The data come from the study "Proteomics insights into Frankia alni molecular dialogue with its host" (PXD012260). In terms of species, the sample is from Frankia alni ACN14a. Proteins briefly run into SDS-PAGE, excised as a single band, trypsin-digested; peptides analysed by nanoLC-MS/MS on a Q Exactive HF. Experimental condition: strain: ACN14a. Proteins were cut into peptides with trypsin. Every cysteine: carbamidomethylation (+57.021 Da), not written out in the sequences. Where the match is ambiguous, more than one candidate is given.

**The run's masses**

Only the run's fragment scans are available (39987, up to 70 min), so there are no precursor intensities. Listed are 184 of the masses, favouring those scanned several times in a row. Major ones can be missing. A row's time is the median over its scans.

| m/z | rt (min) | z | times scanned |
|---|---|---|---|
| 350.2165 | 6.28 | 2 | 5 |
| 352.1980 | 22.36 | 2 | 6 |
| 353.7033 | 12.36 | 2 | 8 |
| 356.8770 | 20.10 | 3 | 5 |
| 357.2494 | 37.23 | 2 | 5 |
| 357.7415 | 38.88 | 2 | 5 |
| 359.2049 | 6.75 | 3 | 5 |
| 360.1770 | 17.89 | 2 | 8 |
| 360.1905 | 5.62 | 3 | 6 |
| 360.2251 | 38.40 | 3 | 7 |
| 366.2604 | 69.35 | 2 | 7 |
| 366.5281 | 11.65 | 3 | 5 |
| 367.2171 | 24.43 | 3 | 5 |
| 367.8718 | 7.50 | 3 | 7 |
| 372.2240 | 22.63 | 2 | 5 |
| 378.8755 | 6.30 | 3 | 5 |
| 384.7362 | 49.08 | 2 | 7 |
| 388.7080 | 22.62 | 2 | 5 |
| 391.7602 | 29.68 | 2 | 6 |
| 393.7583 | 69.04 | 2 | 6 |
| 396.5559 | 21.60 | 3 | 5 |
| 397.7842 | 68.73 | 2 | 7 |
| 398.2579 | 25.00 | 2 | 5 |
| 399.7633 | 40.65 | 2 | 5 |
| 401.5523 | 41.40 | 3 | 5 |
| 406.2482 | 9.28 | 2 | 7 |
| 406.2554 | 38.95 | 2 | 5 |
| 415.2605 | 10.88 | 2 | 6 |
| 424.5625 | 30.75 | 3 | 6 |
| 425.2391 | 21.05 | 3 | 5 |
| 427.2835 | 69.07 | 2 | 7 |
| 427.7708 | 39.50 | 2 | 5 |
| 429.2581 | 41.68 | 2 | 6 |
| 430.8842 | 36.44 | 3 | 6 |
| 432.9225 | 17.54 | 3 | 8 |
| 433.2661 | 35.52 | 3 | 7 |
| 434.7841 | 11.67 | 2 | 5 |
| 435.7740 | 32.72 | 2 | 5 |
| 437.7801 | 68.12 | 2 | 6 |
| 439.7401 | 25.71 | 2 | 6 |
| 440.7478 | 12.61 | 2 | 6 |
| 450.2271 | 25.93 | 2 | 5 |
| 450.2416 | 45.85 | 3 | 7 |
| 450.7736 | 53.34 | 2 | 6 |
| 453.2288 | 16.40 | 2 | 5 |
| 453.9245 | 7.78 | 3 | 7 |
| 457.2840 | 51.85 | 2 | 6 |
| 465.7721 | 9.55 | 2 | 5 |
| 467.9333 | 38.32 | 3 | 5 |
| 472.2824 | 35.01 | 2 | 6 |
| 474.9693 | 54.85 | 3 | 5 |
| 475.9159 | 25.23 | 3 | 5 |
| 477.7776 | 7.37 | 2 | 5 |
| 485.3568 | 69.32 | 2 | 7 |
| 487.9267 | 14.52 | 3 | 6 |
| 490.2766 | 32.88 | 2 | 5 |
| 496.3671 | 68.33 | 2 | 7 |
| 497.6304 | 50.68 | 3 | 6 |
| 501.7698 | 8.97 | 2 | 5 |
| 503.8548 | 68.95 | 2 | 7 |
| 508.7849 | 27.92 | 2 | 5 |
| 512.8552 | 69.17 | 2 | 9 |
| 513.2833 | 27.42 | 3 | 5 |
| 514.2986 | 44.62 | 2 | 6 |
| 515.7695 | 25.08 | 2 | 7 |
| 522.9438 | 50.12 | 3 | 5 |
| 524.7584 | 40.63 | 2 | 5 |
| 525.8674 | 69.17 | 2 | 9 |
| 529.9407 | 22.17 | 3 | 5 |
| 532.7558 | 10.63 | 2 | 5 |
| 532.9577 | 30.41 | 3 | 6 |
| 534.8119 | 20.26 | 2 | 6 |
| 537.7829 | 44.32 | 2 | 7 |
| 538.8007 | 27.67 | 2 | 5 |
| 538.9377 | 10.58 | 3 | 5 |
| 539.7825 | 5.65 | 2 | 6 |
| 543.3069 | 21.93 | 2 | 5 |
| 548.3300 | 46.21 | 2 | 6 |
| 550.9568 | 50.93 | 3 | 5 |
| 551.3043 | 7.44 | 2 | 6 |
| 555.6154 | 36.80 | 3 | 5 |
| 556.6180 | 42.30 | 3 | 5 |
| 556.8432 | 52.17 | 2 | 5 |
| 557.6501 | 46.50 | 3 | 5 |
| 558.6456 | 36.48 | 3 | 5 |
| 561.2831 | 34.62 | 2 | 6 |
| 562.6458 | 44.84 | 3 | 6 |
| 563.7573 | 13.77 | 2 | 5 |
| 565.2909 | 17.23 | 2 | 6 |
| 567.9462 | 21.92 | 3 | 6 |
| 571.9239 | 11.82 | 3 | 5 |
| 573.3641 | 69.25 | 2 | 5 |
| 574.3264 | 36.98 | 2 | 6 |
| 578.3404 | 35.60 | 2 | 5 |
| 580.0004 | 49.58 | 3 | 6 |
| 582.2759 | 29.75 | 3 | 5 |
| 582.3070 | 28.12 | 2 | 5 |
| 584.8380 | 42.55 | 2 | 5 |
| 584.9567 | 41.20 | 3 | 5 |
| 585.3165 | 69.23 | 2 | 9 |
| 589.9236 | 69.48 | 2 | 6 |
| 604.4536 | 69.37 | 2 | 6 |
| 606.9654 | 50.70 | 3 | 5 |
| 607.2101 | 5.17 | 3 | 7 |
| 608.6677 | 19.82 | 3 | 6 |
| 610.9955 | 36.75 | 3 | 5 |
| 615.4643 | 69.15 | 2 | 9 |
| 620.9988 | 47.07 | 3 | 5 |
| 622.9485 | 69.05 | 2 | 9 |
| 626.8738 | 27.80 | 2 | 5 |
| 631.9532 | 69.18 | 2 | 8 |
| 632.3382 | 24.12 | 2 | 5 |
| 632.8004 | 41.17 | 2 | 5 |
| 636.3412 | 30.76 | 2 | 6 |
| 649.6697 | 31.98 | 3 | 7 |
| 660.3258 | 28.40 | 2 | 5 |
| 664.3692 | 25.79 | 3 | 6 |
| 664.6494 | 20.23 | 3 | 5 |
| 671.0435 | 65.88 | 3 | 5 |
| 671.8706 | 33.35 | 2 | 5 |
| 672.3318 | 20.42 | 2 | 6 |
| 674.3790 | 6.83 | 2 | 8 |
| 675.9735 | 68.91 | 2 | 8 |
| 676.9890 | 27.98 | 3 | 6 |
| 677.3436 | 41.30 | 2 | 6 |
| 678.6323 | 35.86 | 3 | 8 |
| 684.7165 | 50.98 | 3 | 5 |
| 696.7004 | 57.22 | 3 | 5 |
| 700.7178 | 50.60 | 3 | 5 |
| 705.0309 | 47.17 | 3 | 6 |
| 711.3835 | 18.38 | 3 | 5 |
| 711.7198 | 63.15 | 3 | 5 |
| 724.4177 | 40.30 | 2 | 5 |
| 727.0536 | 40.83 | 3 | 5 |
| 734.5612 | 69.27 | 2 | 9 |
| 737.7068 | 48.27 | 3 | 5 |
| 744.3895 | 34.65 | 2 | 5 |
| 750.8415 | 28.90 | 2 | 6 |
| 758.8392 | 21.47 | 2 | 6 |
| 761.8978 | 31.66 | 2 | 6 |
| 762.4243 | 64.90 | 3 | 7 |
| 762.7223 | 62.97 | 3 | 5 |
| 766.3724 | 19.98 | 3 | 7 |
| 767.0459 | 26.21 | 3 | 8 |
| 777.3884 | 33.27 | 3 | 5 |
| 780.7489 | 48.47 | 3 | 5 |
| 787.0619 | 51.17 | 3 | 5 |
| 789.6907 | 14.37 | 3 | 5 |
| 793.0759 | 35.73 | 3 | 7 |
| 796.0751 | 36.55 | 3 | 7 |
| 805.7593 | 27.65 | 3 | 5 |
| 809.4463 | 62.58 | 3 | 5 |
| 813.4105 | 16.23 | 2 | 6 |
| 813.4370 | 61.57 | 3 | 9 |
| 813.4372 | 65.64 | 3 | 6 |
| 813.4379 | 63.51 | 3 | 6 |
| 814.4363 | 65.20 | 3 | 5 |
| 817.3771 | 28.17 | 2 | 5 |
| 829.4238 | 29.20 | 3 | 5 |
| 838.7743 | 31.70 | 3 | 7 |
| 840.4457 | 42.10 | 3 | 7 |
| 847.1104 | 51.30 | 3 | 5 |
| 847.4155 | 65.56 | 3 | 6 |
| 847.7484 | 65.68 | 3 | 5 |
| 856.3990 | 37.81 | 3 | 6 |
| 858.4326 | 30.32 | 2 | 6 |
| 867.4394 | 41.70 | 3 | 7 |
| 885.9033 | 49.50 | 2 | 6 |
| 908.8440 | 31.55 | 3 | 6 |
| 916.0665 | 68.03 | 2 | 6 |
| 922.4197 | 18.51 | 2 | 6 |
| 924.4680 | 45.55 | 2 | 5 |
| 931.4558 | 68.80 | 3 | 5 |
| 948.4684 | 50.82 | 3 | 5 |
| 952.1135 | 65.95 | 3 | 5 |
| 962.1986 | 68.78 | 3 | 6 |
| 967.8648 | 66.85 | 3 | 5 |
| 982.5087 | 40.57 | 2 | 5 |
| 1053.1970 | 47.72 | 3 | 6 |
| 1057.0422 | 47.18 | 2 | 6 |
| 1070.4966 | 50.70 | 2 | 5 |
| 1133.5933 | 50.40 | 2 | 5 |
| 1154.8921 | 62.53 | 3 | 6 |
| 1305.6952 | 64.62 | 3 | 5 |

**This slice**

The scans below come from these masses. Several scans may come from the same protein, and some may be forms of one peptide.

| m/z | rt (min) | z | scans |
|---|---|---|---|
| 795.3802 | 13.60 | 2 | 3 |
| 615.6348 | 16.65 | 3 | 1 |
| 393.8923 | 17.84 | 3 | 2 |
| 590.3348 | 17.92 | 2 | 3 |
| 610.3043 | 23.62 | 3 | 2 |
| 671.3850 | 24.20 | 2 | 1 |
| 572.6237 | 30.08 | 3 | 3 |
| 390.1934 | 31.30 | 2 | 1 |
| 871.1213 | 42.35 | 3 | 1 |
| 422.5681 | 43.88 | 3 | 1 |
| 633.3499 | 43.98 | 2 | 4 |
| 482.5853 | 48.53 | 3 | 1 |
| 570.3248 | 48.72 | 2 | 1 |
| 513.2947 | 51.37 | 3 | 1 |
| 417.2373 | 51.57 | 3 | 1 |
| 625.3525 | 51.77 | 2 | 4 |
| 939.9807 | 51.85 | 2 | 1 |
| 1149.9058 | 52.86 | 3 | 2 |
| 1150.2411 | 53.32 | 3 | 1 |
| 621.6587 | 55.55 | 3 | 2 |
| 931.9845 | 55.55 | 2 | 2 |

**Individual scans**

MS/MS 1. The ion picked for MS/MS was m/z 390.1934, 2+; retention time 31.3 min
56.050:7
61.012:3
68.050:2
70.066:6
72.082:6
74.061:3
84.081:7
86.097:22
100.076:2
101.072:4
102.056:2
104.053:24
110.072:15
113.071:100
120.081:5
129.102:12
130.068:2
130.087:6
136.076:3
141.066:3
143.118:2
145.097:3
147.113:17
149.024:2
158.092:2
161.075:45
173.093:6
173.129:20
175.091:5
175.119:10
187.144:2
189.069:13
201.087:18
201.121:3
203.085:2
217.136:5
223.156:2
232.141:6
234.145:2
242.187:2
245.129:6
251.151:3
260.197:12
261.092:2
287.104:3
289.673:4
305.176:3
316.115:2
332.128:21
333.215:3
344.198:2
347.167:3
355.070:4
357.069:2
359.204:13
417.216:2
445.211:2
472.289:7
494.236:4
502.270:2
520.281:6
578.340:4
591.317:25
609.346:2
Call: GMAEMLK
Estimated confidence: probable, 95%
Protein: Pyridoxal 5'-phosphate synthase subunit PdxS (pdx1, Q0RNV1)
Peak annotations: y1 147.113, y2 260.197, y4 520.281, y5 591.317, b2 189.069, y1-H2O 129.102, y1-NH3 130.087, y2-H2O 242.187, y4-H2O 502.270, a2 161.075, int. MAE 332.128, int. AEML 445.211, immonium K-NH3 84.081, immonium L/I 86.097, immonium E 102.056, immonium M 104.053

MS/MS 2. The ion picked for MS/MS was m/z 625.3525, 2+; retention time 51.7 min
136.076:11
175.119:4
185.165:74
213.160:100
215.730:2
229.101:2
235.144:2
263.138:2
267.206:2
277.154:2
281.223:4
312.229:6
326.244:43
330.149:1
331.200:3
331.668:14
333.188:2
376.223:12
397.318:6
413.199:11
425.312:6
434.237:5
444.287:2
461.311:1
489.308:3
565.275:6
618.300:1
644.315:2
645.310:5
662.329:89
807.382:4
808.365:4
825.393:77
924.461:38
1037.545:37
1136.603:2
Call: LVLVYPMTTGR
Estimated confidence: confident, 99%
Protein: Anti-oxydant protein, AhpC/TSA family (FRAAL0302, Q0RTW8)
Peak annotations: y1 175.119, y3 333.188, y4 434.237, y5 565.275, y6 662.329, y6(2+) 331.668, y7 825.393, y7(2+) 413.199, y8 924.461, y9 1037.545, y10 1136.603, b2 213.160, b3 326.244, b4 425.312, y6-H2O 644.315, y7-H2O 807.382, y7-NH3 808.365, a2 185.165, a4 397.318, int. PM 229.101, int. VY-CO 235.144, int. VY 263.138, int. VLV 312.229, int. PMT 330.149, int. LVY 376.223, immonium Y 136.076

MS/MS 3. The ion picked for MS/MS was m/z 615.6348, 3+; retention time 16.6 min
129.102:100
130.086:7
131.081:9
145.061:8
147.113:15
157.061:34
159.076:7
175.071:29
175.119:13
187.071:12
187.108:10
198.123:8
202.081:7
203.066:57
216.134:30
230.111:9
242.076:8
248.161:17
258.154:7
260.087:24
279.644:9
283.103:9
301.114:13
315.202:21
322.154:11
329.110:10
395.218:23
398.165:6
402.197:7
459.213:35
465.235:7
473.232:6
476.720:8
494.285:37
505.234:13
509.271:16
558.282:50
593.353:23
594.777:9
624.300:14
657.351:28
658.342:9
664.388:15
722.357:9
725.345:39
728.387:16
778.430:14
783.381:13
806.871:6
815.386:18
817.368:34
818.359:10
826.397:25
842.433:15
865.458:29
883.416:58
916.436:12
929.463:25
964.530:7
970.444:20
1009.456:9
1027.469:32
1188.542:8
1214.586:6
Call: SKGEAGTGEVSNAVVHM(ox)R
Estimated confidence: confident, 99%
Protein: Pyridoxal 5'-phosphate synthase subunit PdxS (pdx1, Q0RNV1)
Peak annotations: y1 175.119, y2 322.154, y3 459.213, y3(2+) 230.111, y4 558.282, y4(2+) 279.644, y5 657.351, y6 728.387, y7 842.433, y8 929.463, y8(2+) 465.235, y11 1214.586, y14(2+) 722.357, y16(2+) 815.386, b2 216.134, b4 402.197, b5 473.232, b9 817.368, b10 916.436, b13 1188.542, b13(2+) 594.777, y2-CH4SO 258.154, y4-CH4SO 494.285, y5-CH4SO 593.353, y6-CH4SO 664.388, y7-CH4SO 778.430, y8-CH4SO 865.458, y9-CH4SO 964.530, y16-CH4SO(2+) 783.381, y16-NH3(2+) 806.871, b2-H2O 198.123
Likely interfering peptide: SDGSGTTDNFTK/2 at m/z 615.27, with y1 147.113, b2 203.066, y2 248.161, b3 260.087, y4 509.271, y5 624.300, y6 725.345, y7 826.397, y8 883.416, y9 970.444, y10 1027.469

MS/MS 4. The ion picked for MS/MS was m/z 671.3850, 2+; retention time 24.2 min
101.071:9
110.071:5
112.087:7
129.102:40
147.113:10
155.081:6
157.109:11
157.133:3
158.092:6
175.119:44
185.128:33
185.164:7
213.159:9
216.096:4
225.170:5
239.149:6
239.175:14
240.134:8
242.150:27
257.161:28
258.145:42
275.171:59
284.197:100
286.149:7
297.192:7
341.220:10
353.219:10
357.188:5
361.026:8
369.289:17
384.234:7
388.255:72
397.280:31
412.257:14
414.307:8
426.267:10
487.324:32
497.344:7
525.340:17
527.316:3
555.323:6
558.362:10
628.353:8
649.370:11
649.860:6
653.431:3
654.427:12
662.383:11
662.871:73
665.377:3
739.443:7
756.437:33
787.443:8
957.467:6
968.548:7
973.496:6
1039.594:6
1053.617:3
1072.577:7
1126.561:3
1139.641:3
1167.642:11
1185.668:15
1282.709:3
Call: RLVGEALTQAQR
Estimated confidence: confident, 99%
Protein: Ferritin-like domain-containing protein (FRAAL6057, Q0RCZ3)
Peak annotations: y1 175.119, y7 787.443, y9 973.496, y10 1072.577, y11 1185.668, b5 555.323, b7 739.443, b9 968.548, b10 1039.594, b11 1167.642, y1-H2O 157.109, y1-NH3 158.092, y2-NH3 286.149, y3-NH3 357.188, precursor-H2O(2+) 662.383, precursor-NH3(2+) 662.871, immonium Q 101.071, immonium R-NH3 112.087

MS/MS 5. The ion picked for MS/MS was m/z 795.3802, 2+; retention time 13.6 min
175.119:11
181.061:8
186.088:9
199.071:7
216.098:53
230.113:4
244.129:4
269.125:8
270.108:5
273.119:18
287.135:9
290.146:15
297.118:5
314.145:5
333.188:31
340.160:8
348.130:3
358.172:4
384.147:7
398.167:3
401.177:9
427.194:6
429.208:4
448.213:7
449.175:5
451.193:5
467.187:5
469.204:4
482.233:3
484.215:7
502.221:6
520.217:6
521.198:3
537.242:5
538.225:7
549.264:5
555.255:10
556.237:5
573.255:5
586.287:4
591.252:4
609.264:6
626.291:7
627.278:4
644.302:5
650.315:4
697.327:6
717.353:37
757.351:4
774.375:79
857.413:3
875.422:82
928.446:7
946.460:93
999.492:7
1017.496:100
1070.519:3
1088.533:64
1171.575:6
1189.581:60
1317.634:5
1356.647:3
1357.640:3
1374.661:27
Call: SQGQTAAATGPATDSAR
Estimated confidence: confident, 99%
Protein: Pyridoxal 5'-phosphate synthase subunit PdxS (pdx1, Q0RNV1)
Peak annotations: y1 175.119, y3 333.188, y4 448.213, y5 549.264, y7 717.353, y8 774.375, y9 875.422, y10 946.460, y11 1017.496, y12 1088.533, y13 1189.581, y14 1317.634, y15 1374.661, b2 216.098, b3 273.119, b4 401.177, b5 502.221, b7 644.302, y8-NH3 757.351, y9-H2O 857.413, y9-H2O(2+) 429.208, y10-H2O 928.446, y11-H2O 999.492, y12-H2O 1070.519, y13-H2O 1171.575, y13-H2O(2+) 586.287, y14-H2O(2+) 650.315, y15-H2O 1356.647, y15-NH3 1357.640, b2-NH3 199.071, b5-H2O 484.215, b6-H2O 555.255, b6-NH3 556.237, b7-H2O 626.291, b7-NH3 627.278, b8-H2O 697.327, int. QG 186.088, int. QT 230.113, int. TAA 244.129, int. GQT-H2O 269.125, int. GQT 287.135, int. QGQ 314.145, int. GQTA 358.172

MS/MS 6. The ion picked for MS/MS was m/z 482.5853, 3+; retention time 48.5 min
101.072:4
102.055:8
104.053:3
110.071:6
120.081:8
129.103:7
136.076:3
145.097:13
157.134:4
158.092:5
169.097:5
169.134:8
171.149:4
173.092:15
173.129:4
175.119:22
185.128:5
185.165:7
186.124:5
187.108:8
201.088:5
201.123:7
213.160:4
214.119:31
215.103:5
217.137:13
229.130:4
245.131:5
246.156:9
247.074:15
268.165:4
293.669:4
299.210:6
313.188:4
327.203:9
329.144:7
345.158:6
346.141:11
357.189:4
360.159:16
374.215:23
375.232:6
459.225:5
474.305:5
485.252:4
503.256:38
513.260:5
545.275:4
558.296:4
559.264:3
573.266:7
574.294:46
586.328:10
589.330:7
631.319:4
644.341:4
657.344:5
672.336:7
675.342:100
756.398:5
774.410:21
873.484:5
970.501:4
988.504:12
Call: GGVIMDVVTAEQAR
Estimated confidence: confident, 99%
Protein: Pyridoxal 5'-phosphate synthase subunit PdxS (pdx1, Q0RNV1)
Peak annotations: y1 175.119, y2 246.156, y3 374.215, y4 503.256, y5 574.294, y6 675.342, y7 774.410, y8 873.484, y9 988.504, b3 214.119, b4 327.203, b6 573.266, b7 672.336, y1-NH3 158.092, y2-NH3 229.130, y3-NH3 357.189, y4-H2O 485.252, y7-H2O 756.398, y9-H2O 970.501, a3 186.124, a4 299.210, a6 545.275, a7 644.341, int. TA-CO 145.097, int. TA 173.092, int. VT-CO 173.129, int. VI-CO 185.165, int. DV-CO 187.108, int. AE 201.088, int. VT 201.123, int. VI 213.160, int. DV 215.103, int. IM-CO 217.137, int. IM 245.131, int. MD 247.074, int. AEQ 329.144, int. MDV 346.141, int. IMD 360.159, int. VIMD 459.225, immonium Q 101.072, immonium E 102.055, immonium M 104.053

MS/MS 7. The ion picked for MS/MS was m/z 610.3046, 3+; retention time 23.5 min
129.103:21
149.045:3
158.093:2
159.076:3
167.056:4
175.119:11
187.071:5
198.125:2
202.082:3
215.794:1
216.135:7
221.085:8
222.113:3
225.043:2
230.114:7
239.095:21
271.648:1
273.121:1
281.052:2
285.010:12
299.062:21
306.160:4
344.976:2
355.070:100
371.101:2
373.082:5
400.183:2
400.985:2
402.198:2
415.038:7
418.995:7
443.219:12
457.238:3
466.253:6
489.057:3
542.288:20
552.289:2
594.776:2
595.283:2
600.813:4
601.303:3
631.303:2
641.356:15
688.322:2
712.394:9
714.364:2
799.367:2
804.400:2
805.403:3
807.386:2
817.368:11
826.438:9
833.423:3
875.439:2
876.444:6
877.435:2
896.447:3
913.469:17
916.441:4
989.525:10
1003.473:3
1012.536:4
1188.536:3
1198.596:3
Compared with scan 3, the neutral mass is about 15.99 Da lighter. Recurring here: that scan's b2, b4, b9, b10, b13(2+) and y1. Shifted by that mass, divided by the ion's charge: that scan's y2 to 306.160, y3 to 443.219, y3(2+) to 222.113, y4 to 542.288, y4(2+) to 271.648.
Call: SKGEAGTGEVSNAVVHMR
Estimated confidence: confident, 99%
Protein: Pyridoxal 5'-phosphate synthase subunit PdxS (pdx1, Q0RNV1)
Peak annotations: y1 175.119, y2 306.160, y3 443.219, y3(2+) 222.113, y4 542.288, y4(2+) 271.648, y5 641.356, y6 712.394, y7 826.438, y8 913.469, y8(2+) 457.238, y9 1012.536, y11 1198.596, y14(2+) 714.364, y16(2+) 807.386, b2 216.135, b4 402.198, b7 631.303, b8 688.322, b9 817.368, b10 916.441, b11 1003.473, b13(2+) 594.776, y1-NH3 158.093, y8-NH3 896.447, b2-H2O 198.125, b9-H2O 799.367, b9-H2O(2+) 400.183, int. AGT 230.114, int. SNA 273.121, b13(2+) 13C 595.283

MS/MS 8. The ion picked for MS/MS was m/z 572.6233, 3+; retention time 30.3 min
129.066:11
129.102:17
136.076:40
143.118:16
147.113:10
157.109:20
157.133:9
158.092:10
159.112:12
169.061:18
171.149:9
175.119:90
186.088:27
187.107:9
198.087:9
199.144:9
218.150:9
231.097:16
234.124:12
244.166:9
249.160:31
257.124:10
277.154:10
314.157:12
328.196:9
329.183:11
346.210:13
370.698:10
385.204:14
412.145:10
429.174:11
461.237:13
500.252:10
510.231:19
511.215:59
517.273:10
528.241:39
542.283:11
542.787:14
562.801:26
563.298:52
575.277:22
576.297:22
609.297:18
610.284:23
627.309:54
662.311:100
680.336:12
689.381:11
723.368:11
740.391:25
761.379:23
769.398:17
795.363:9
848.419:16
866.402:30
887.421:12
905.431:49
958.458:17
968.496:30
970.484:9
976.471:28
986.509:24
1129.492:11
Call: QGENVVIAGSVSNDQAK
Estimated confidence: confident, 99%
Protein: Anti-oxydant protein, AhpC/TSA family (FRAAL0302, Q0RTW8)
Peak annotations: y1 147.113, y2 218.150, y3 346.210, y4 461.237, y5 575.277, y6 662.311, y7 761.379, y8 848.419, y9 905.431, y10 976.471, b2 186.088, b4 429.174, b5 528.241, b6 627.309, b7 740.391, y1-H2O 129.102, y3-H2O 328.196, y3-NH3 329.183, y9-H2O 887.421, y10-H2O 958.458, b2-NH3 169.061, b4-NH3 412.145, b5-H2O 510.231, b5-NH3 511.215, b6-H2O 609.297, b6-NH3 610.284, b7-NH3 723.368, a2 158.092, int. AG 129.066, int. SV-CO 159.112, int. VV-CO 171.149, int. SV 187.107, int. VV 199.144
Likely interfering peptide: LYADYAAEAR/2 at m/z 571.78, with y1 175.119, b2 277.154, y5 517.273, y6 680.336, y7 795.363, y8 866.402

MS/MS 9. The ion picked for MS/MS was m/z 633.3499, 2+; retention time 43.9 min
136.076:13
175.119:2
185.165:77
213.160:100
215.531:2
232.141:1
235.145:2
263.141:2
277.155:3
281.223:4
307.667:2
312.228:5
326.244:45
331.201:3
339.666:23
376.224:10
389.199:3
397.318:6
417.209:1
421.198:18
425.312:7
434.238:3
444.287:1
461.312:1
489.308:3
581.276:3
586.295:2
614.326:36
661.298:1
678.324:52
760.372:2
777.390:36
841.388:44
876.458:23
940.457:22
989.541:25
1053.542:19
Compared with scan 2, the neutral mass is about 15.99 Da heavier. The peaks in common include scan 2's b2, b3, b4, y1 and y4. Moved by the same mass, divided by the ion's charge: scan 2's y5 to 581.276, y6 to 678.324, y6(2+) to 339.666, y7 to 841.388, y7(2+) to 421.198.
Call: LVLVYPM(ox)TTGR
Estimated confidence: confident, 99%
Protein: Anti-oxydant protein, AhpC/TSA family (FRAAL0302, Q0RTW8)
Peak annotations: y1 175.119, y2 232.141, y4 434.238, y5 581.276, y6 678.324, y6(2+) 339.666, y7 841.388, y7(2+) 421.198, y8 940.457, y9 1053.542, b2 213.160, b3 326.244, b4 425.312, y4-NH3 417.209, y6-CH4SO 614.326, y6-NH3 661.298, y6-CH4SO(2+) 307.667, y7-CH4SO 777.390, y7-CH4SO(2+) 389.199, y8-CH4SO 876.458, y9-CH4SO 989.541, a2 185.165, a4 397.318, int. VY-CO 235.145, int. VY 263.141, int. VLV 312.228, int. LVY 376.224, immonium Y 136.076

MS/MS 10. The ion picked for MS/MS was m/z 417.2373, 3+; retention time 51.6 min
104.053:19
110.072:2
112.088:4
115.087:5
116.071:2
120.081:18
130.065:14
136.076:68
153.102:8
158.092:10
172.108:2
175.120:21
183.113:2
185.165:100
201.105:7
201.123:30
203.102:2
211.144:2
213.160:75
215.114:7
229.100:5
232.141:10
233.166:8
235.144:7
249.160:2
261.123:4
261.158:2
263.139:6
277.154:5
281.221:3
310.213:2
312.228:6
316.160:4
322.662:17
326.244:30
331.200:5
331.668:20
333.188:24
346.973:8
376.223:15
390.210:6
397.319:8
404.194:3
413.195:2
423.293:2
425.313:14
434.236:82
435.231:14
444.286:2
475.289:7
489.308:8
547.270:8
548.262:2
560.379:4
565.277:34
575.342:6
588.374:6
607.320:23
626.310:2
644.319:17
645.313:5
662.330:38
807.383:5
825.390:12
Same neutral mass as scan 2, at another charge and at about the same time. Shared peaks include scan 2's b4, y1, y3, y4, y5, y6, y6(2+) and y7.
Call: LVLVYPMTTGR
Estimated confidence: confident, 99%
Protein: Anti-oxydant protein, AhpC/TSA family (FRAAL0302, Q0RTW8)
Peak annotations: y1 175.120, y2 232.141, y3 333.188, y4 434.236, y5 565.277, y6 662.330, y6(2+) 331.668, y7 825.390, b2 213.160, b3 326.244, b4 425.313, b5 588.374, y1-NH3 158.092, y2-NH3 215.114, y3-NH3 316.160, y5-H2O 547.270, y6-H2O 644.319, y6-H2O(2+) 322.662, y7-H2O 807.383, y7-H2O(2+) 404.194, a2 185.165, a4 397.319, a5 560.379, int. PM-CO 201.105, int. TT 203.102, int. PM 229.100, int. VY-CO 235.144, int. YP 261.123, int. VY 263.139, int. VLV 312.228, int. LVY 376.223, int. VLVY 475.289, immonium M 104.053, immonium R-NH3 112.088, immonium Y 136.076

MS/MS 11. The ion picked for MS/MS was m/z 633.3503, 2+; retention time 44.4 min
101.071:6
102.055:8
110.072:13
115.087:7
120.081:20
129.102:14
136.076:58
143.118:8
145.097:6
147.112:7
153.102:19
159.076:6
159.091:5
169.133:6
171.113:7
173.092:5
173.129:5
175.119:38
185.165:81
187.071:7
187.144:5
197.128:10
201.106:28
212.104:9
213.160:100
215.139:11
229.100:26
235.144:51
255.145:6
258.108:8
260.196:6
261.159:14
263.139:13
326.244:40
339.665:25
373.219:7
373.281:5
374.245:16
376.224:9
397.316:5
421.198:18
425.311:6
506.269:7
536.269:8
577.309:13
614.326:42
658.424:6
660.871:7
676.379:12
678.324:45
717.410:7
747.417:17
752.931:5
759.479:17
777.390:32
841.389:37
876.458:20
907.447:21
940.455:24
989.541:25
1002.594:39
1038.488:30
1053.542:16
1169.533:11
The same precursor as scan 9. The peaks in common include that scan's b4, y1, y6, y6(2+), y7, y7(2+), y8 and y9.
Call: LVLVYPM(ox)TTGR
Estimated confidence: confident, 99%
Protein: Anti-oxydant protein, AhpC/TSA family (FRAAL0302, Q0RTW8)
Peak annotations: y1 175.119, y6 678.324, y6(2+) 339.665, y7 841.389, y7(2+) 421.198, y8 940.455, y9 1053.542, b2 213.160, b3 326.244, b4 425.311, y6-CH4SO 614.326, y7-CH4SO 777.390, y8-CH4SO 876.458, y9-CH4SO 989.541, a2 185.165, a4 397.316, int. TG 159.076, int. VY-CO 235.144, int. VY 263.139, int. LVY 376.224, immonium Y 136.076

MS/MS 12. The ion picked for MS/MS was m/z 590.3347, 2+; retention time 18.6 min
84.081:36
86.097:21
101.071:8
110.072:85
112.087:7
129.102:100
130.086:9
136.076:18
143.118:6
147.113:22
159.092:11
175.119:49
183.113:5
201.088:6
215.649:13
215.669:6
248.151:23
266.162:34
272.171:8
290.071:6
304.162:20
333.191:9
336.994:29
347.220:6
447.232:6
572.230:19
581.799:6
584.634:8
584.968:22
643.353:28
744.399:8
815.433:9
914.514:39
Call: HKVATPVNWK
Estimated confidence: confident, 99%
Protein: Anti-oxydant protein, AhpC/TSA family (FRAAL0302, Q0RTW8)
Peak annotations: y1 147.113, y2 333.191, y3 447.232, y5 643.353, y6 744.399, y7 815.433, y8 914.514, b2 266.162, y1-H2O 129.102, y1-NH3 130.086, b2-H2O 248.151, b3-H2O 347.220, immonium K-NH3 84.081, immonium H 110.072, immonium W 159.092

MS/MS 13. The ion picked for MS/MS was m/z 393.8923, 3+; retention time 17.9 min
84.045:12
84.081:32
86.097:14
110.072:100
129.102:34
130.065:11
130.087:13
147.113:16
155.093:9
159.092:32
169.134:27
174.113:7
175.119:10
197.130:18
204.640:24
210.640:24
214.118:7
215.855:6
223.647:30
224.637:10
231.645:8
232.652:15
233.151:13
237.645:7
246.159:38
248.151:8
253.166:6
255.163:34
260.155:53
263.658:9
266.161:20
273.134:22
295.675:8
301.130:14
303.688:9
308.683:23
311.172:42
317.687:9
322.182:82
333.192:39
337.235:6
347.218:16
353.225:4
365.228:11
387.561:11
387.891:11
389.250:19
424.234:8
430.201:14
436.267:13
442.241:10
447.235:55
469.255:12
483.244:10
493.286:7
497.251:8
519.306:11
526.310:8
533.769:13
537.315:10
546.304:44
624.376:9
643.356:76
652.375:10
The same neutral mass as scan 12, in a different charge state. Recurring here: that scan's b2, y1, y2, y3 and y5.
Call: HKVATPVNWK
Estimated confidence: confident, 99%
Protein: Anti-oxydant protein, AhpC/TSA family (FRAAL0302, Q0RTW8)
Peak annotations: y1 147.113, y2 333.192, y3 447.235, y4 546.304, y5 643.356, y5(2+) 322.182, b2 266.161, b3 365.228, b4 436.267, b5 537.315, b6(2+) 317.687, y1-H2O 129.102, y1-NH3 130.087, b2-H2O 248.151, b3-H2O 347.218, b3-H2O(2+) 174.113, b5-H2O 519.306, b5-H2O(2+) 260.155, b6-H2O(2+) 308.683, a3 337.235, precursor-H2O(3+) 387.891, int. PV-CO 169.134, int. PV 197.130, int. VN 214.118, int. NW-CO 273.134, int. NW 301.130, int. PVN 311.172, int. PVNW 497.251, immonium K-NH3 84.081, immonium H 110.072, immonium W 159.092
Likely interfering peptide: EGRVPLHTLR/3 at m/z 393.23, with y1 175.119, y3 389.250, b4 442.241, y4 526.310, b6 652.375

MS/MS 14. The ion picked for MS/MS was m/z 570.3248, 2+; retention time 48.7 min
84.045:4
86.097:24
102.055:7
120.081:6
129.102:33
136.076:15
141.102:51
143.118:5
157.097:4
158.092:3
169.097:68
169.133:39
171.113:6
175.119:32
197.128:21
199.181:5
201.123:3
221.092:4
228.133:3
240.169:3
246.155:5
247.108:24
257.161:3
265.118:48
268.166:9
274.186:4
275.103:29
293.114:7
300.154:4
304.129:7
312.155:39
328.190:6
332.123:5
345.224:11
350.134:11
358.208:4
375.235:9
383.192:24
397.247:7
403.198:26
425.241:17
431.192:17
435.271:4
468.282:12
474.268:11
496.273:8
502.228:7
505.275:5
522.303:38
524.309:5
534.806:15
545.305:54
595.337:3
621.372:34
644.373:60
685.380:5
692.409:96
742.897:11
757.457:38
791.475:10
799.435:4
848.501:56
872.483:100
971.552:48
Call: APVDLVAEVAR
Estimated confidence: confident, 99%
Protein: Pyridoxal 5'-phosphate synthase subunit PdxS (pdx1, Q0RNV1)
Peak annotations: y1 175.119, y2 246.155, y3 345.224, y4 474.268, y5 545.305, y6 644.373, y7 757.457, y8 872.483, y9 971.552, y10(2+) 534.806, b2 169.097, b3 268.166, b4 383.192, b5 496.273, y1-NH3 158.092, a2 141.102, a3 240.169, a5 468.282, int. VA-CO 143.118, int. PV-CO 169.133, int. VA 171.113, int. PV 197.128, int. VAE 300.154, int. PVD 312.155, int. PVDL 425.241, int. PVDLV 524.309, immonium E-H2O 84.045, immonium L/I 86.097, immonium E 102.055
Likely interfering peptide: EYGVAVFTVR/2 at m/z 570.81, with y2 274.186, b2 293.114, b3 350.134, y3 375.235, y4 522.303, y5 621.372, y6 692.409, y7 791.475, y8 848.501

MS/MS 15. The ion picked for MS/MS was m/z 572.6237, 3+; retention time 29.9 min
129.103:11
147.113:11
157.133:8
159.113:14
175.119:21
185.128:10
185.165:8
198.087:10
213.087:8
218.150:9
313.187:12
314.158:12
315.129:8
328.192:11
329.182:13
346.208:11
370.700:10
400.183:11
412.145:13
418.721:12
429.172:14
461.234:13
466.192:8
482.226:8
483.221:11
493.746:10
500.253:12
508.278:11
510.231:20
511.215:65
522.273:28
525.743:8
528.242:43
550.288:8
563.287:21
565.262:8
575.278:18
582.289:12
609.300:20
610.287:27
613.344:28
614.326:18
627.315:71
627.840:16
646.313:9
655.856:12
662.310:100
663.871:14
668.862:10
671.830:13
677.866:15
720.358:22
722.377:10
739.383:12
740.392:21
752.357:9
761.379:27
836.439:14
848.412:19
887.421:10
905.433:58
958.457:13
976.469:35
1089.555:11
Same precursor as scan 8 and at about the same time. The peaks in common include scan 8's y3, y4, y5, y6, y7, y8, y9 and y10.
Call: QGENVVIAGSVSNDQAK
Estimated confidence: confident, 99%
Protein: Anti-oxydant protein, AhpC/TSA family (FRAAL0302, Q0RTW8)
Peak annotations: y1 147.113, y2 218.150, y3 346.208, y4 461.234, y5 575.278, y6 662.310, y7 761.379, y8 848.412, y9 905.433, y10 976.469, y11 1089.555, b3 315.129, b4 429.172, b5 528.242, b6 627.315, b7 740.392, y1-H2O 129.103, y3-NH3 329.182, y9-H2O 887.421, y10-H2O 958.457, b4-NH3 412.145, b5-H2O 510.231, b5-NH3 511.215, b6-H2O 609.300, b6-NH3 610.287, b7-H2O 722.377, int. IA-CO 157.133, int. IA 185.128, int. NVV 313.187, int. GENV 400.183

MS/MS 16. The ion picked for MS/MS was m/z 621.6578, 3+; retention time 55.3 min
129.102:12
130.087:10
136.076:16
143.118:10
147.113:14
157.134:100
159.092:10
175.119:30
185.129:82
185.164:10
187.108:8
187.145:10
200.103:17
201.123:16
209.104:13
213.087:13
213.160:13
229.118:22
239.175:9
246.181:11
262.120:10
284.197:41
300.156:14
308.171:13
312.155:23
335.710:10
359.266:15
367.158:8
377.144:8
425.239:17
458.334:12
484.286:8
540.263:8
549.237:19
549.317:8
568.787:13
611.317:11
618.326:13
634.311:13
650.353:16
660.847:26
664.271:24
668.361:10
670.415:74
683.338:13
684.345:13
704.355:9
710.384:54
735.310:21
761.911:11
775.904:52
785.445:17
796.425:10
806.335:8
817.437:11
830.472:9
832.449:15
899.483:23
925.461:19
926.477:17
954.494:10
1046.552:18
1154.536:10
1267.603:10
Call: AIVEATTMFNDPDVLVK
Estimated confidence: confident, 99%
Protein: Pyridoxal 5'-phosphate synthase subunit PdxS (pdx1, Q0RNV1)
Peak annotations: y1 147.113, y2 246.181, y3 359.266, y4 458.334, y6 670.415, y6(2+) 335.710, y7 785.445, y8 899.483, y9 1046.552, b2 185.129, b3 284.197, y1-H2O 129.102, y1-NH3 130.087, b7-H2O 668.361, a2 157.134, int. VEA 300.156, int. PDV 312.155, int. FND 377.144, int. PDVL 425.239

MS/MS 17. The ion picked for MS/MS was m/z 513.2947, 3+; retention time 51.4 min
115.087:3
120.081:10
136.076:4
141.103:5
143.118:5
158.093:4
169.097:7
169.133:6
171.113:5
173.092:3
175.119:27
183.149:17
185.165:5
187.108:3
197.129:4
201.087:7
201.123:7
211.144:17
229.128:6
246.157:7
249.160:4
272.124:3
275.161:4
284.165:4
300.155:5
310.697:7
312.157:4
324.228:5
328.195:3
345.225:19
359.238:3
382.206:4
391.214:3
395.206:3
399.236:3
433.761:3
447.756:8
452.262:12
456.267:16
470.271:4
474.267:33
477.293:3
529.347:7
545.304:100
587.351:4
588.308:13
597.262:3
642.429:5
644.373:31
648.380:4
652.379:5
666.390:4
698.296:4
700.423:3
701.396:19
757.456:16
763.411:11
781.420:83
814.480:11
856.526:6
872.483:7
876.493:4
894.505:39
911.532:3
Compared with scan 14, the neutral mass is about 398.23 Da heavier. Recurring here: that scan's y1, y2, y3, y4, y5, y6, y7 and y8. Moved by the same mass: scan 14's b3 to 666.390 (b6 here), b4 to 781.420 (b7 here), b5 to 894.505 (b8 here).
Call: ELRAPVDLVAEVAR
Estimated confidence: confident, 99%
Protein: Pyridoxal 5'-phosphate synthase subunit PdxS (pdx1, Q0RNV1)
Peak annotations: y1 175.119, y2 246.157, y3 345.225, y4 474.267, y5 545.304, y6 644.373, y7 757.456, y8 872.483, y12(2+) 648.380, b3 399.236, b4 470.271, b5(2+) 284.165, b6 666.390, b7 781.420, b7(2+) 391.214, b8 894.505, b8(2+) 447.756, y1-NH3 158.093, y2-NH3 229.128, y3-NH3 328.195, b3-NH3 382.206, b4-H2O 452.262, b5-H2O(2+) 275.161, b7-H2O 763.411, b8-H2O 876.493, int. AP-CO 141.103, int. VA-CO 143.118, int. AP 169.097, int. PV-CO 169.133, int. VA 171.113, int. AE-CO 173.092, int. PV 197.129, int. AE 201.087, int. VAE 300.155, int. PVD 312.157
Likely interfering peptide: AAEILVALAR/2 at m/z 513.82, with b3 272.124, y3 359.238, y5 529.347, y6 642.429

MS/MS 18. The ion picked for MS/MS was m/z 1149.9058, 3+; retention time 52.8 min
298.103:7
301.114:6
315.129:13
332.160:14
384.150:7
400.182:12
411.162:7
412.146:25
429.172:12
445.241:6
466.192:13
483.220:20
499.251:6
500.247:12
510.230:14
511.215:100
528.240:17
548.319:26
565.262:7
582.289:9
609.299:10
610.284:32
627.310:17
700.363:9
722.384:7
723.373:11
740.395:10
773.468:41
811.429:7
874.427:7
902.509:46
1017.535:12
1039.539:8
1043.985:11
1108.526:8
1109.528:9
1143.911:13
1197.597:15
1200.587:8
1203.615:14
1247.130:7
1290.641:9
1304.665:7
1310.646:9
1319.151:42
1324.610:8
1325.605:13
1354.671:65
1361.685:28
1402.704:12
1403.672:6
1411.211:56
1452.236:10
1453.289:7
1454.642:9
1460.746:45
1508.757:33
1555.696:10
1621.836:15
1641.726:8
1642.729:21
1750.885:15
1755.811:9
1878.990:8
Relative to scan 15, the neutral mass is about 1731.85 Da heavier. Shared peaks include that scan's b3, b4, b5, b6 and b7. Moved by the same mass: that scan's y1 to 1878.990 (y15 here).
Call: QGENVVIAGSVSNDQAKEIFGTWDEPKPYIR
Estimated confidence: confident, 99%
Protein: Anti-oxydant protein, AhpC/TSA family (FRAAL0302, Q0RTW8)
Peak annotations: y4 548.319, y6 773.468, y7 902.509, y8 1017.535, y9 1203.615, y10 1304.665, y11 1361.685, y12 1508.757, y13 1621.836, y14 1750.885, y15 1878.990, y17(2+) 1039.539, y20(2+) 1197.597, y21(2+) 1247.130, y22(2+) 1290.641, y23(2+) 1319.151, y24(2+) 1354.671, y25(2+) 1411.211, y26(2+) 1460.746, b3 315.129, b4 429.172, b5 528.240, b6 627.310, b7 740.395, b8 811.429, y23-NH3(2+) 1310.646, y25-NH3(2+) 1402.704, y26-NH3(2+) 1452.236, b3-NH3 298.103, b4-H2O 411.162, b4-NH3 412.146, b5-H2O 510.230, b5-NH3 511.215, b6-H2O 609.299, b6-NH3 610.284, b7-H2O 722.384, b7-NH3 723.373, a5 500.247, precursor-H2O(3+) 1143.911, int. GEN 301.114, int. GENV 400.182

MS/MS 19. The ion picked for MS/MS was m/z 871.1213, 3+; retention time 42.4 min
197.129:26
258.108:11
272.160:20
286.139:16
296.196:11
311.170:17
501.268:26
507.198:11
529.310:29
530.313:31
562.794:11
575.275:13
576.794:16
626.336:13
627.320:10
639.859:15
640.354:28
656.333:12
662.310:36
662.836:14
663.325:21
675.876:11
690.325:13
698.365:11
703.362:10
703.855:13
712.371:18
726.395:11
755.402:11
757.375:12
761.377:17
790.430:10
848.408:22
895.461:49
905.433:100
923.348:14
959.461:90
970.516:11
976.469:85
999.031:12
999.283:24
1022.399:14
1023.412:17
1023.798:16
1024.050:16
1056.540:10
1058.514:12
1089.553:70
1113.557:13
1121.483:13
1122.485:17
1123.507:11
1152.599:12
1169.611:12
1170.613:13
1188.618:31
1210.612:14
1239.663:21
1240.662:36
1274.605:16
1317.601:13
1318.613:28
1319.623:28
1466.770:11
Against scan 15, the neutral mass is about 895.49 Da heavier. Recurring here: that scan's y5, y6, y7, y8, y9, y10 and y11. Shifted by that mass: that scan's b3 to 1210.612 (b11 here).
Call: VATPVNWKQGENVVIAGSVSNDQAK
Estimated confidence: probable, 90%
Protein: Anti-oxydant protein, AhpC/TSA family (FRAAL0302, Q0RTW8)
Peak annotations: y5 575.275, y6 662.310, y7 761.377, y8 848.408, y9 905.433, y10 976.469, y11 1089.553, y12 1188.618, y22(2+) 1170.613, b3 272.160, b11 1210.612, b12(2+) 662.836, b13(2+) 712.371, y15-NH3(2+) 757.375, y21-NH3(2+) 1113.557, b13-H2O(2+) 703.362, b13-NH3(2+) 703.855, int. PV 197.129, int. PVN 311.170
Likely interfering peptide: SGQAAAGEGAAGEAYPVVVEDTAGCDR/3 at m/z 870.06, with y4 507.198, y8 923.348, y10 1121.483, y12 1317.601

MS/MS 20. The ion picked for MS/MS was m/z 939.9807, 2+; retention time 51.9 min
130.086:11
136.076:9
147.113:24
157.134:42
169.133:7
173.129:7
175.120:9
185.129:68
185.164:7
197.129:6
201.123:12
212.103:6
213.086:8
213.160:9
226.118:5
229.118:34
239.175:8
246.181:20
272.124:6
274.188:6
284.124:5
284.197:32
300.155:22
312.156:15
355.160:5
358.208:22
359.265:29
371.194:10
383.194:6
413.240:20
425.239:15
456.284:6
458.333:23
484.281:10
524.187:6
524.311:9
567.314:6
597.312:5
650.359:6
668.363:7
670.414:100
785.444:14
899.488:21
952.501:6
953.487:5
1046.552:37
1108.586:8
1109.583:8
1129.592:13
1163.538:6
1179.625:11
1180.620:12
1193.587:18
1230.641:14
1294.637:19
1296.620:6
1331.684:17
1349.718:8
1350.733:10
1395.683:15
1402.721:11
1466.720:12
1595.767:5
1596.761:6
Against scan 16, this peptide measures about 16.00 Da heavier. The peaks in common include that scan's y1, y2, y3, y4, y6, y7, y8 and y9.
Call: AIVEATTM(ox)FNDPDVLVK
Estimated confidence: confident, 99%
Protein: Pyridoxal 5'-phosphate synthase subunit PdxS (pdx1, Q0RNV1)
Peak annotations: y1 147.113, y2 246.181, y3 359.265, y4 458.333, y6 670.414, y7 785.444, y8 899.488, y9 1046.552, y10 1193.587, y11 1294.637, y12 1395.683, y13 1466.720, y14 1595.767, b2 185.129, b3 284.197, b4 413.240, b5 484.281, y1-NH3 130.086, y10-CH4SO 1129.592, y11-CH4SO 1230.641, y12-CH4SO 1331.684, y13-CH4SO 1402.721, b6-H2O 567.314, b7-H2O 668.363, a2 157.134, a5 456.284, int. IV-CO 185.164, int. VE-CO 201.123, int. DP 213.086, int. IV 213.160, int. VE 229.118, int. VEA 300.155, int. PDV 312.156, int. PDVL 425.239, int. PDVLV 524.311, y14 13C 1596.761

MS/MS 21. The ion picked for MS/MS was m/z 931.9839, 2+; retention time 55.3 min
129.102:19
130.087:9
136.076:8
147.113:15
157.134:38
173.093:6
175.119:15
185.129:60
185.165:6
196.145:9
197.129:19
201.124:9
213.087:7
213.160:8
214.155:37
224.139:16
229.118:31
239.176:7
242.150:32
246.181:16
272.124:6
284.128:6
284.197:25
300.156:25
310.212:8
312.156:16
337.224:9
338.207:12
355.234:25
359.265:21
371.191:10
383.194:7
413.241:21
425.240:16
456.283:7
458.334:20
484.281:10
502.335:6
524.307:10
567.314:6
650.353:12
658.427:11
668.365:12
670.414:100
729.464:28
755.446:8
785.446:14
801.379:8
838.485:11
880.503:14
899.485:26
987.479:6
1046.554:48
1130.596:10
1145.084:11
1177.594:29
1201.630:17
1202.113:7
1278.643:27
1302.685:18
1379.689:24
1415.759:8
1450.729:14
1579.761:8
Same neutral mass as scan 16, in a different charge state and at about the same time. Shared peaks include scan 16's y1, y2, y3, y4, y6, y7, y8 and y9.
Call: AIVEATTMFNDPDVLVK
Estimated confidence: confident, 99%
Protein: Pyridoxal 5'-phosphate synthase subunit PdxS (pdx1, Q0RNV1)
Peak annotations: y1 147.113, y2 246.181, y3 359.265, y4 458.334, y6 670.414, y7 785.446, y8 899.485, y9 1046.554, y10 1177.594, y11 1278.643, y12 1379.689, y13 1450.729, y14 1579.761, b2 185.129, b3 284.197, b4 413.241, b5 484.281, y1-H2O 129.102, y1-NH3 130.087, b6-H2O 567.314, b7-H2O 668.365, a2 157.134, a5 456.283, int. AT 173.093, int. IV-CO 185.165, int. VE-CO 201.124, int. DP 213.087, int. IV 213.160, int. VE 229.118, int. VEA 300.156, int. PDV 312.156, int. PDVL 425.240, int. PDVLV 524.307

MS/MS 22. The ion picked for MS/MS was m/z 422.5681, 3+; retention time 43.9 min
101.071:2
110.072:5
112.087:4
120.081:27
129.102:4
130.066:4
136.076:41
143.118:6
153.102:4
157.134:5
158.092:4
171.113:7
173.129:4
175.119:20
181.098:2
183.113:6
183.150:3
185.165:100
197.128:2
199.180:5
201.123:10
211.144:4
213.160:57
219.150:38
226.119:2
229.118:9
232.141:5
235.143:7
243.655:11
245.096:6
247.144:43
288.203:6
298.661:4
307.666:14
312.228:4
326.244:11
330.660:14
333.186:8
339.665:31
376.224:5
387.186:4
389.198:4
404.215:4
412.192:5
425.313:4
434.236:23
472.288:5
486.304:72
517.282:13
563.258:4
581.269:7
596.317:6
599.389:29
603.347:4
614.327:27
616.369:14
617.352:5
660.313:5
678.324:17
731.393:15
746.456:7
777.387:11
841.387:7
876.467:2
The same neutral mass as scan 9, at another charge and at about the same time. Recurring here: scan 9's b4, y1, y2, y4, y5, y6, y6(2+) and y7.
Call: LVLVYPM(ox)TTGR
Estimated confidence: confident, 99%
Protein: Anti-oxydant protein, AhpC/TSA family (FRAAL0302, Q0RTW8)
Peak annotations: y1 175.119, y2 232.141, y3 333.186, y4 434.236, y5 581.269, y6 678.324, y6(2+) 339.665, y7 841.387, b2 213.160, b3 326.244, b4 425.313, y1-NH3 158.092, y5-H2O 563.258, y6-CH4SO 614.327, y6-H2O 660.313, y6-CH4SO(2+) 307.666, y6-H2O(2+) 330.660, y7-CH4SO 777.387, y7-H2O(2+) 412.192, a2 185.165, int. PM(ox) 245.096, int. VLV 312.228, int. LVY 376.224, immonium R-NH3 112.087, immonium Y 136.076

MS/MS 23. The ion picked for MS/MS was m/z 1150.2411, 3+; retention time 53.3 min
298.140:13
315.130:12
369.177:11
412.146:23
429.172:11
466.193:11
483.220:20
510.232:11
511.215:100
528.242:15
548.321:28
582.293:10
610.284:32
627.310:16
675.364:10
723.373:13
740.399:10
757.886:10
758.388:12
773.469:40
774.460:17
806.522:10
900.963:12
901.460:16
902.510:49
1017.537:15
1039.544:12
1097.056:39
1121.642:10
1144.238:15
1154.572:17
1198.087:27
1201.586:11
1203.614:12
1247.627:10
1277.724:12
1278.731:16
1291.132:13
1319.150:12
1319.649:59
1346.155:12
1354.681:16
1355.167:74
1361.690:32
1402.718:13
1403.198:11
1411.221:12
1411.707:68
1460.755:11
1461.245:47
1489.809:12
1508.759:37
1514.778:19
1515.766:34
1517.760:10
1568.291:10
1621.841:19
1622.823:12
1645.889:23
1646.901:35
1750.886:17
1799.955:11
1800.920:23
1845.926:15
Compared with scan 18, the neutral mass is about 1.01 Da heavier. Recurring here: that scan's y7, y8, y9, y11, y12, y13, y14 and y17(2+). Shifted by that mass, divided by the ion's charge: that scan's y20(2+) to 1198.087, y21(2+) to 1247.627, y22(2+) to 1291.132, y23(2+) to 1319.649, y24(2+) to 1355.167.
Call: QGENVVIAGSVSN(deam)DQAKEIFGTWDEPKPYIR
Estimated confidence: confident, 99%
Protein: Anti-oxydant protein, AhpC/TSA family (FRAAL0302, Q0RTW8)
Peak annotations: y4 548.321, y6 773.469, y7 902.510, y8 1017.537, y9 1203.614, y11 1361.690, y12 1508.759, y13 1621.841, y14 1750.886, y17(2+) 1039.544, y18(2+) 1097.056, y19(2+) 1154.572, y20(2+) 1198.087, y21(2+) 1247.627, y22(2+) 1291.132, y23(2+) 1319.649, y24(2+) 1355.167, y25(2+) 1411.707, y26(2+) 1461.245, b3 315.130, b4 429.172, b5 528.242, b6 627.310, b7 740.399, y24-H2O(2+) 1346.155, y25-NH3(2+) 1403.198, b4-NH3 412.146, b5-H2O 510.232, b5-NH3 511.215, b6-NH3 610.284, b7-NH3 723.373, precursor-H2O(3+) 1144.238

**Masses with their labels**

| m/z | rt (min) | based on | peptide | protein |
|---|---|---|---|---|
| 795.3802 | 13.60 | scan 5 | SQGQTAAATGPATDSAR | pdx1 |
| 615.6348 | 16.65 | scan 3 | SKGEAGTGEVSNAVVHM(ox)R | pdx1 |
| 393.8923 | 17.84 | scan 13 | HKVATPVNWK | Anti-oxydant protein, AhpC/TSA family (Q0RTW8) |
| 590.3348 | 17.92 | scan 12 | HKVATPVNWK | Anti-oxydant protein, AhpC/TSA family (Q0RTW8) |
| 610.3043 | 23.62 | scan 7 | SKGEAGTGEVSNAVVHMR | pdx1 |
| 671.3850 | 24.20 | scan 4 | RLVGEALTQAQR | Ferritin-like domain-containing protein (Q0RCZ3) |
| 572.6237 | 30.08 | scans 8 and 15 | QGENVVIAGSVSNDQAK | Anti-oxydant protein, AhpC/TSA family (Q0RTW8) |
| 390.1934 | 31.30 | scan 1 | GMAEMLK | pdx1 |
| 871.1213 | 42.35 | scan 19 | VATPVNWKQGENVVIAGSVSNDQAK | Anti-oxydant protein, AhpC/TSA family (Q0RTW8) |
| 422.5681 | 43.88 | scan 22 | LVLVYPM(ox)TTGR | Anti-oxydant protein, AhpC/TSA family (Q0RTW8) |
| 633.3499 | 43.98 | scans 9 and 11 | LVLVYPM(ox)TTGR | Anti-oxydant protein, AhpC/TSA family (Q0RTW8) |
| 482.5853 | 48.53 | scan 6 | GGVIMDVVTAEQAR | pdx1 |
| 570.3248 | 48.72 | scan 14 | APVDLVAEVAR | pdx1 |
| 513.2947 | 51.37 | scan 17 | ELRAPVDLVAEVAR | pdx1 |
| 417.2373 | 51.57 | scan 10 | LVLVYPMTTGR | Anti-oxydant protein, AhpC/TSA family (Q0RTW8) |
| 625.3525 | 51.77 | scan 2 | LVLVYPMTTGR | Anti-oxydant protein, AhpC/TSA family (Q0RTW8) |
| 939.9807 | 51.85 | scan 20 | AIVEATTM(ox)FNDPDVLVK | pdx1 |
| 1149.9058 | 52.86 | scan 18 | QGENVVIAGSVSNDQAKEIFGTWDEPKPYIR | Anti-oxydant protein, AhpC/TSA family (Q0RTW8) |
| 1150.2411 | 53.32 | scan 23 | QGENVVIAGSVSN(deam)DQAKEIFGTWDEPKPYIR | Anti-oxydant protein, AhpC/TSA family (Q0RTW8) |
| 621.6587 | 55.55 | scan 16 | AIVEATTMFNDPDVLVK | pdx1 |
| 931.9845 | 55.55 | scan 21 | AIVEATTMFNDPDVLVK | pdx1 |

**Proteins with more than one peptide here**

- Scans 1, 3, 5, 6, 7, 14, 16, 17, 20 and 21: 7 peptides of Pyridoxal 5'-phosphate synthase subunit PdxS (pdx1, Q0RNV1). These scans cover residues 2-18, 28-48, 164-181, 204-217 and 266-282 of its 310 residues.
- Scans 2, 8, 9, 10, 11, 12, 13, 15, 18, 19, 22 and 23: 5 peptides of Anti-oxydant protein, AhpC/TSA family (FRAAL0302, Q0RTW8). These scans cover residues 144-154 and 172-212 of its 219 residues.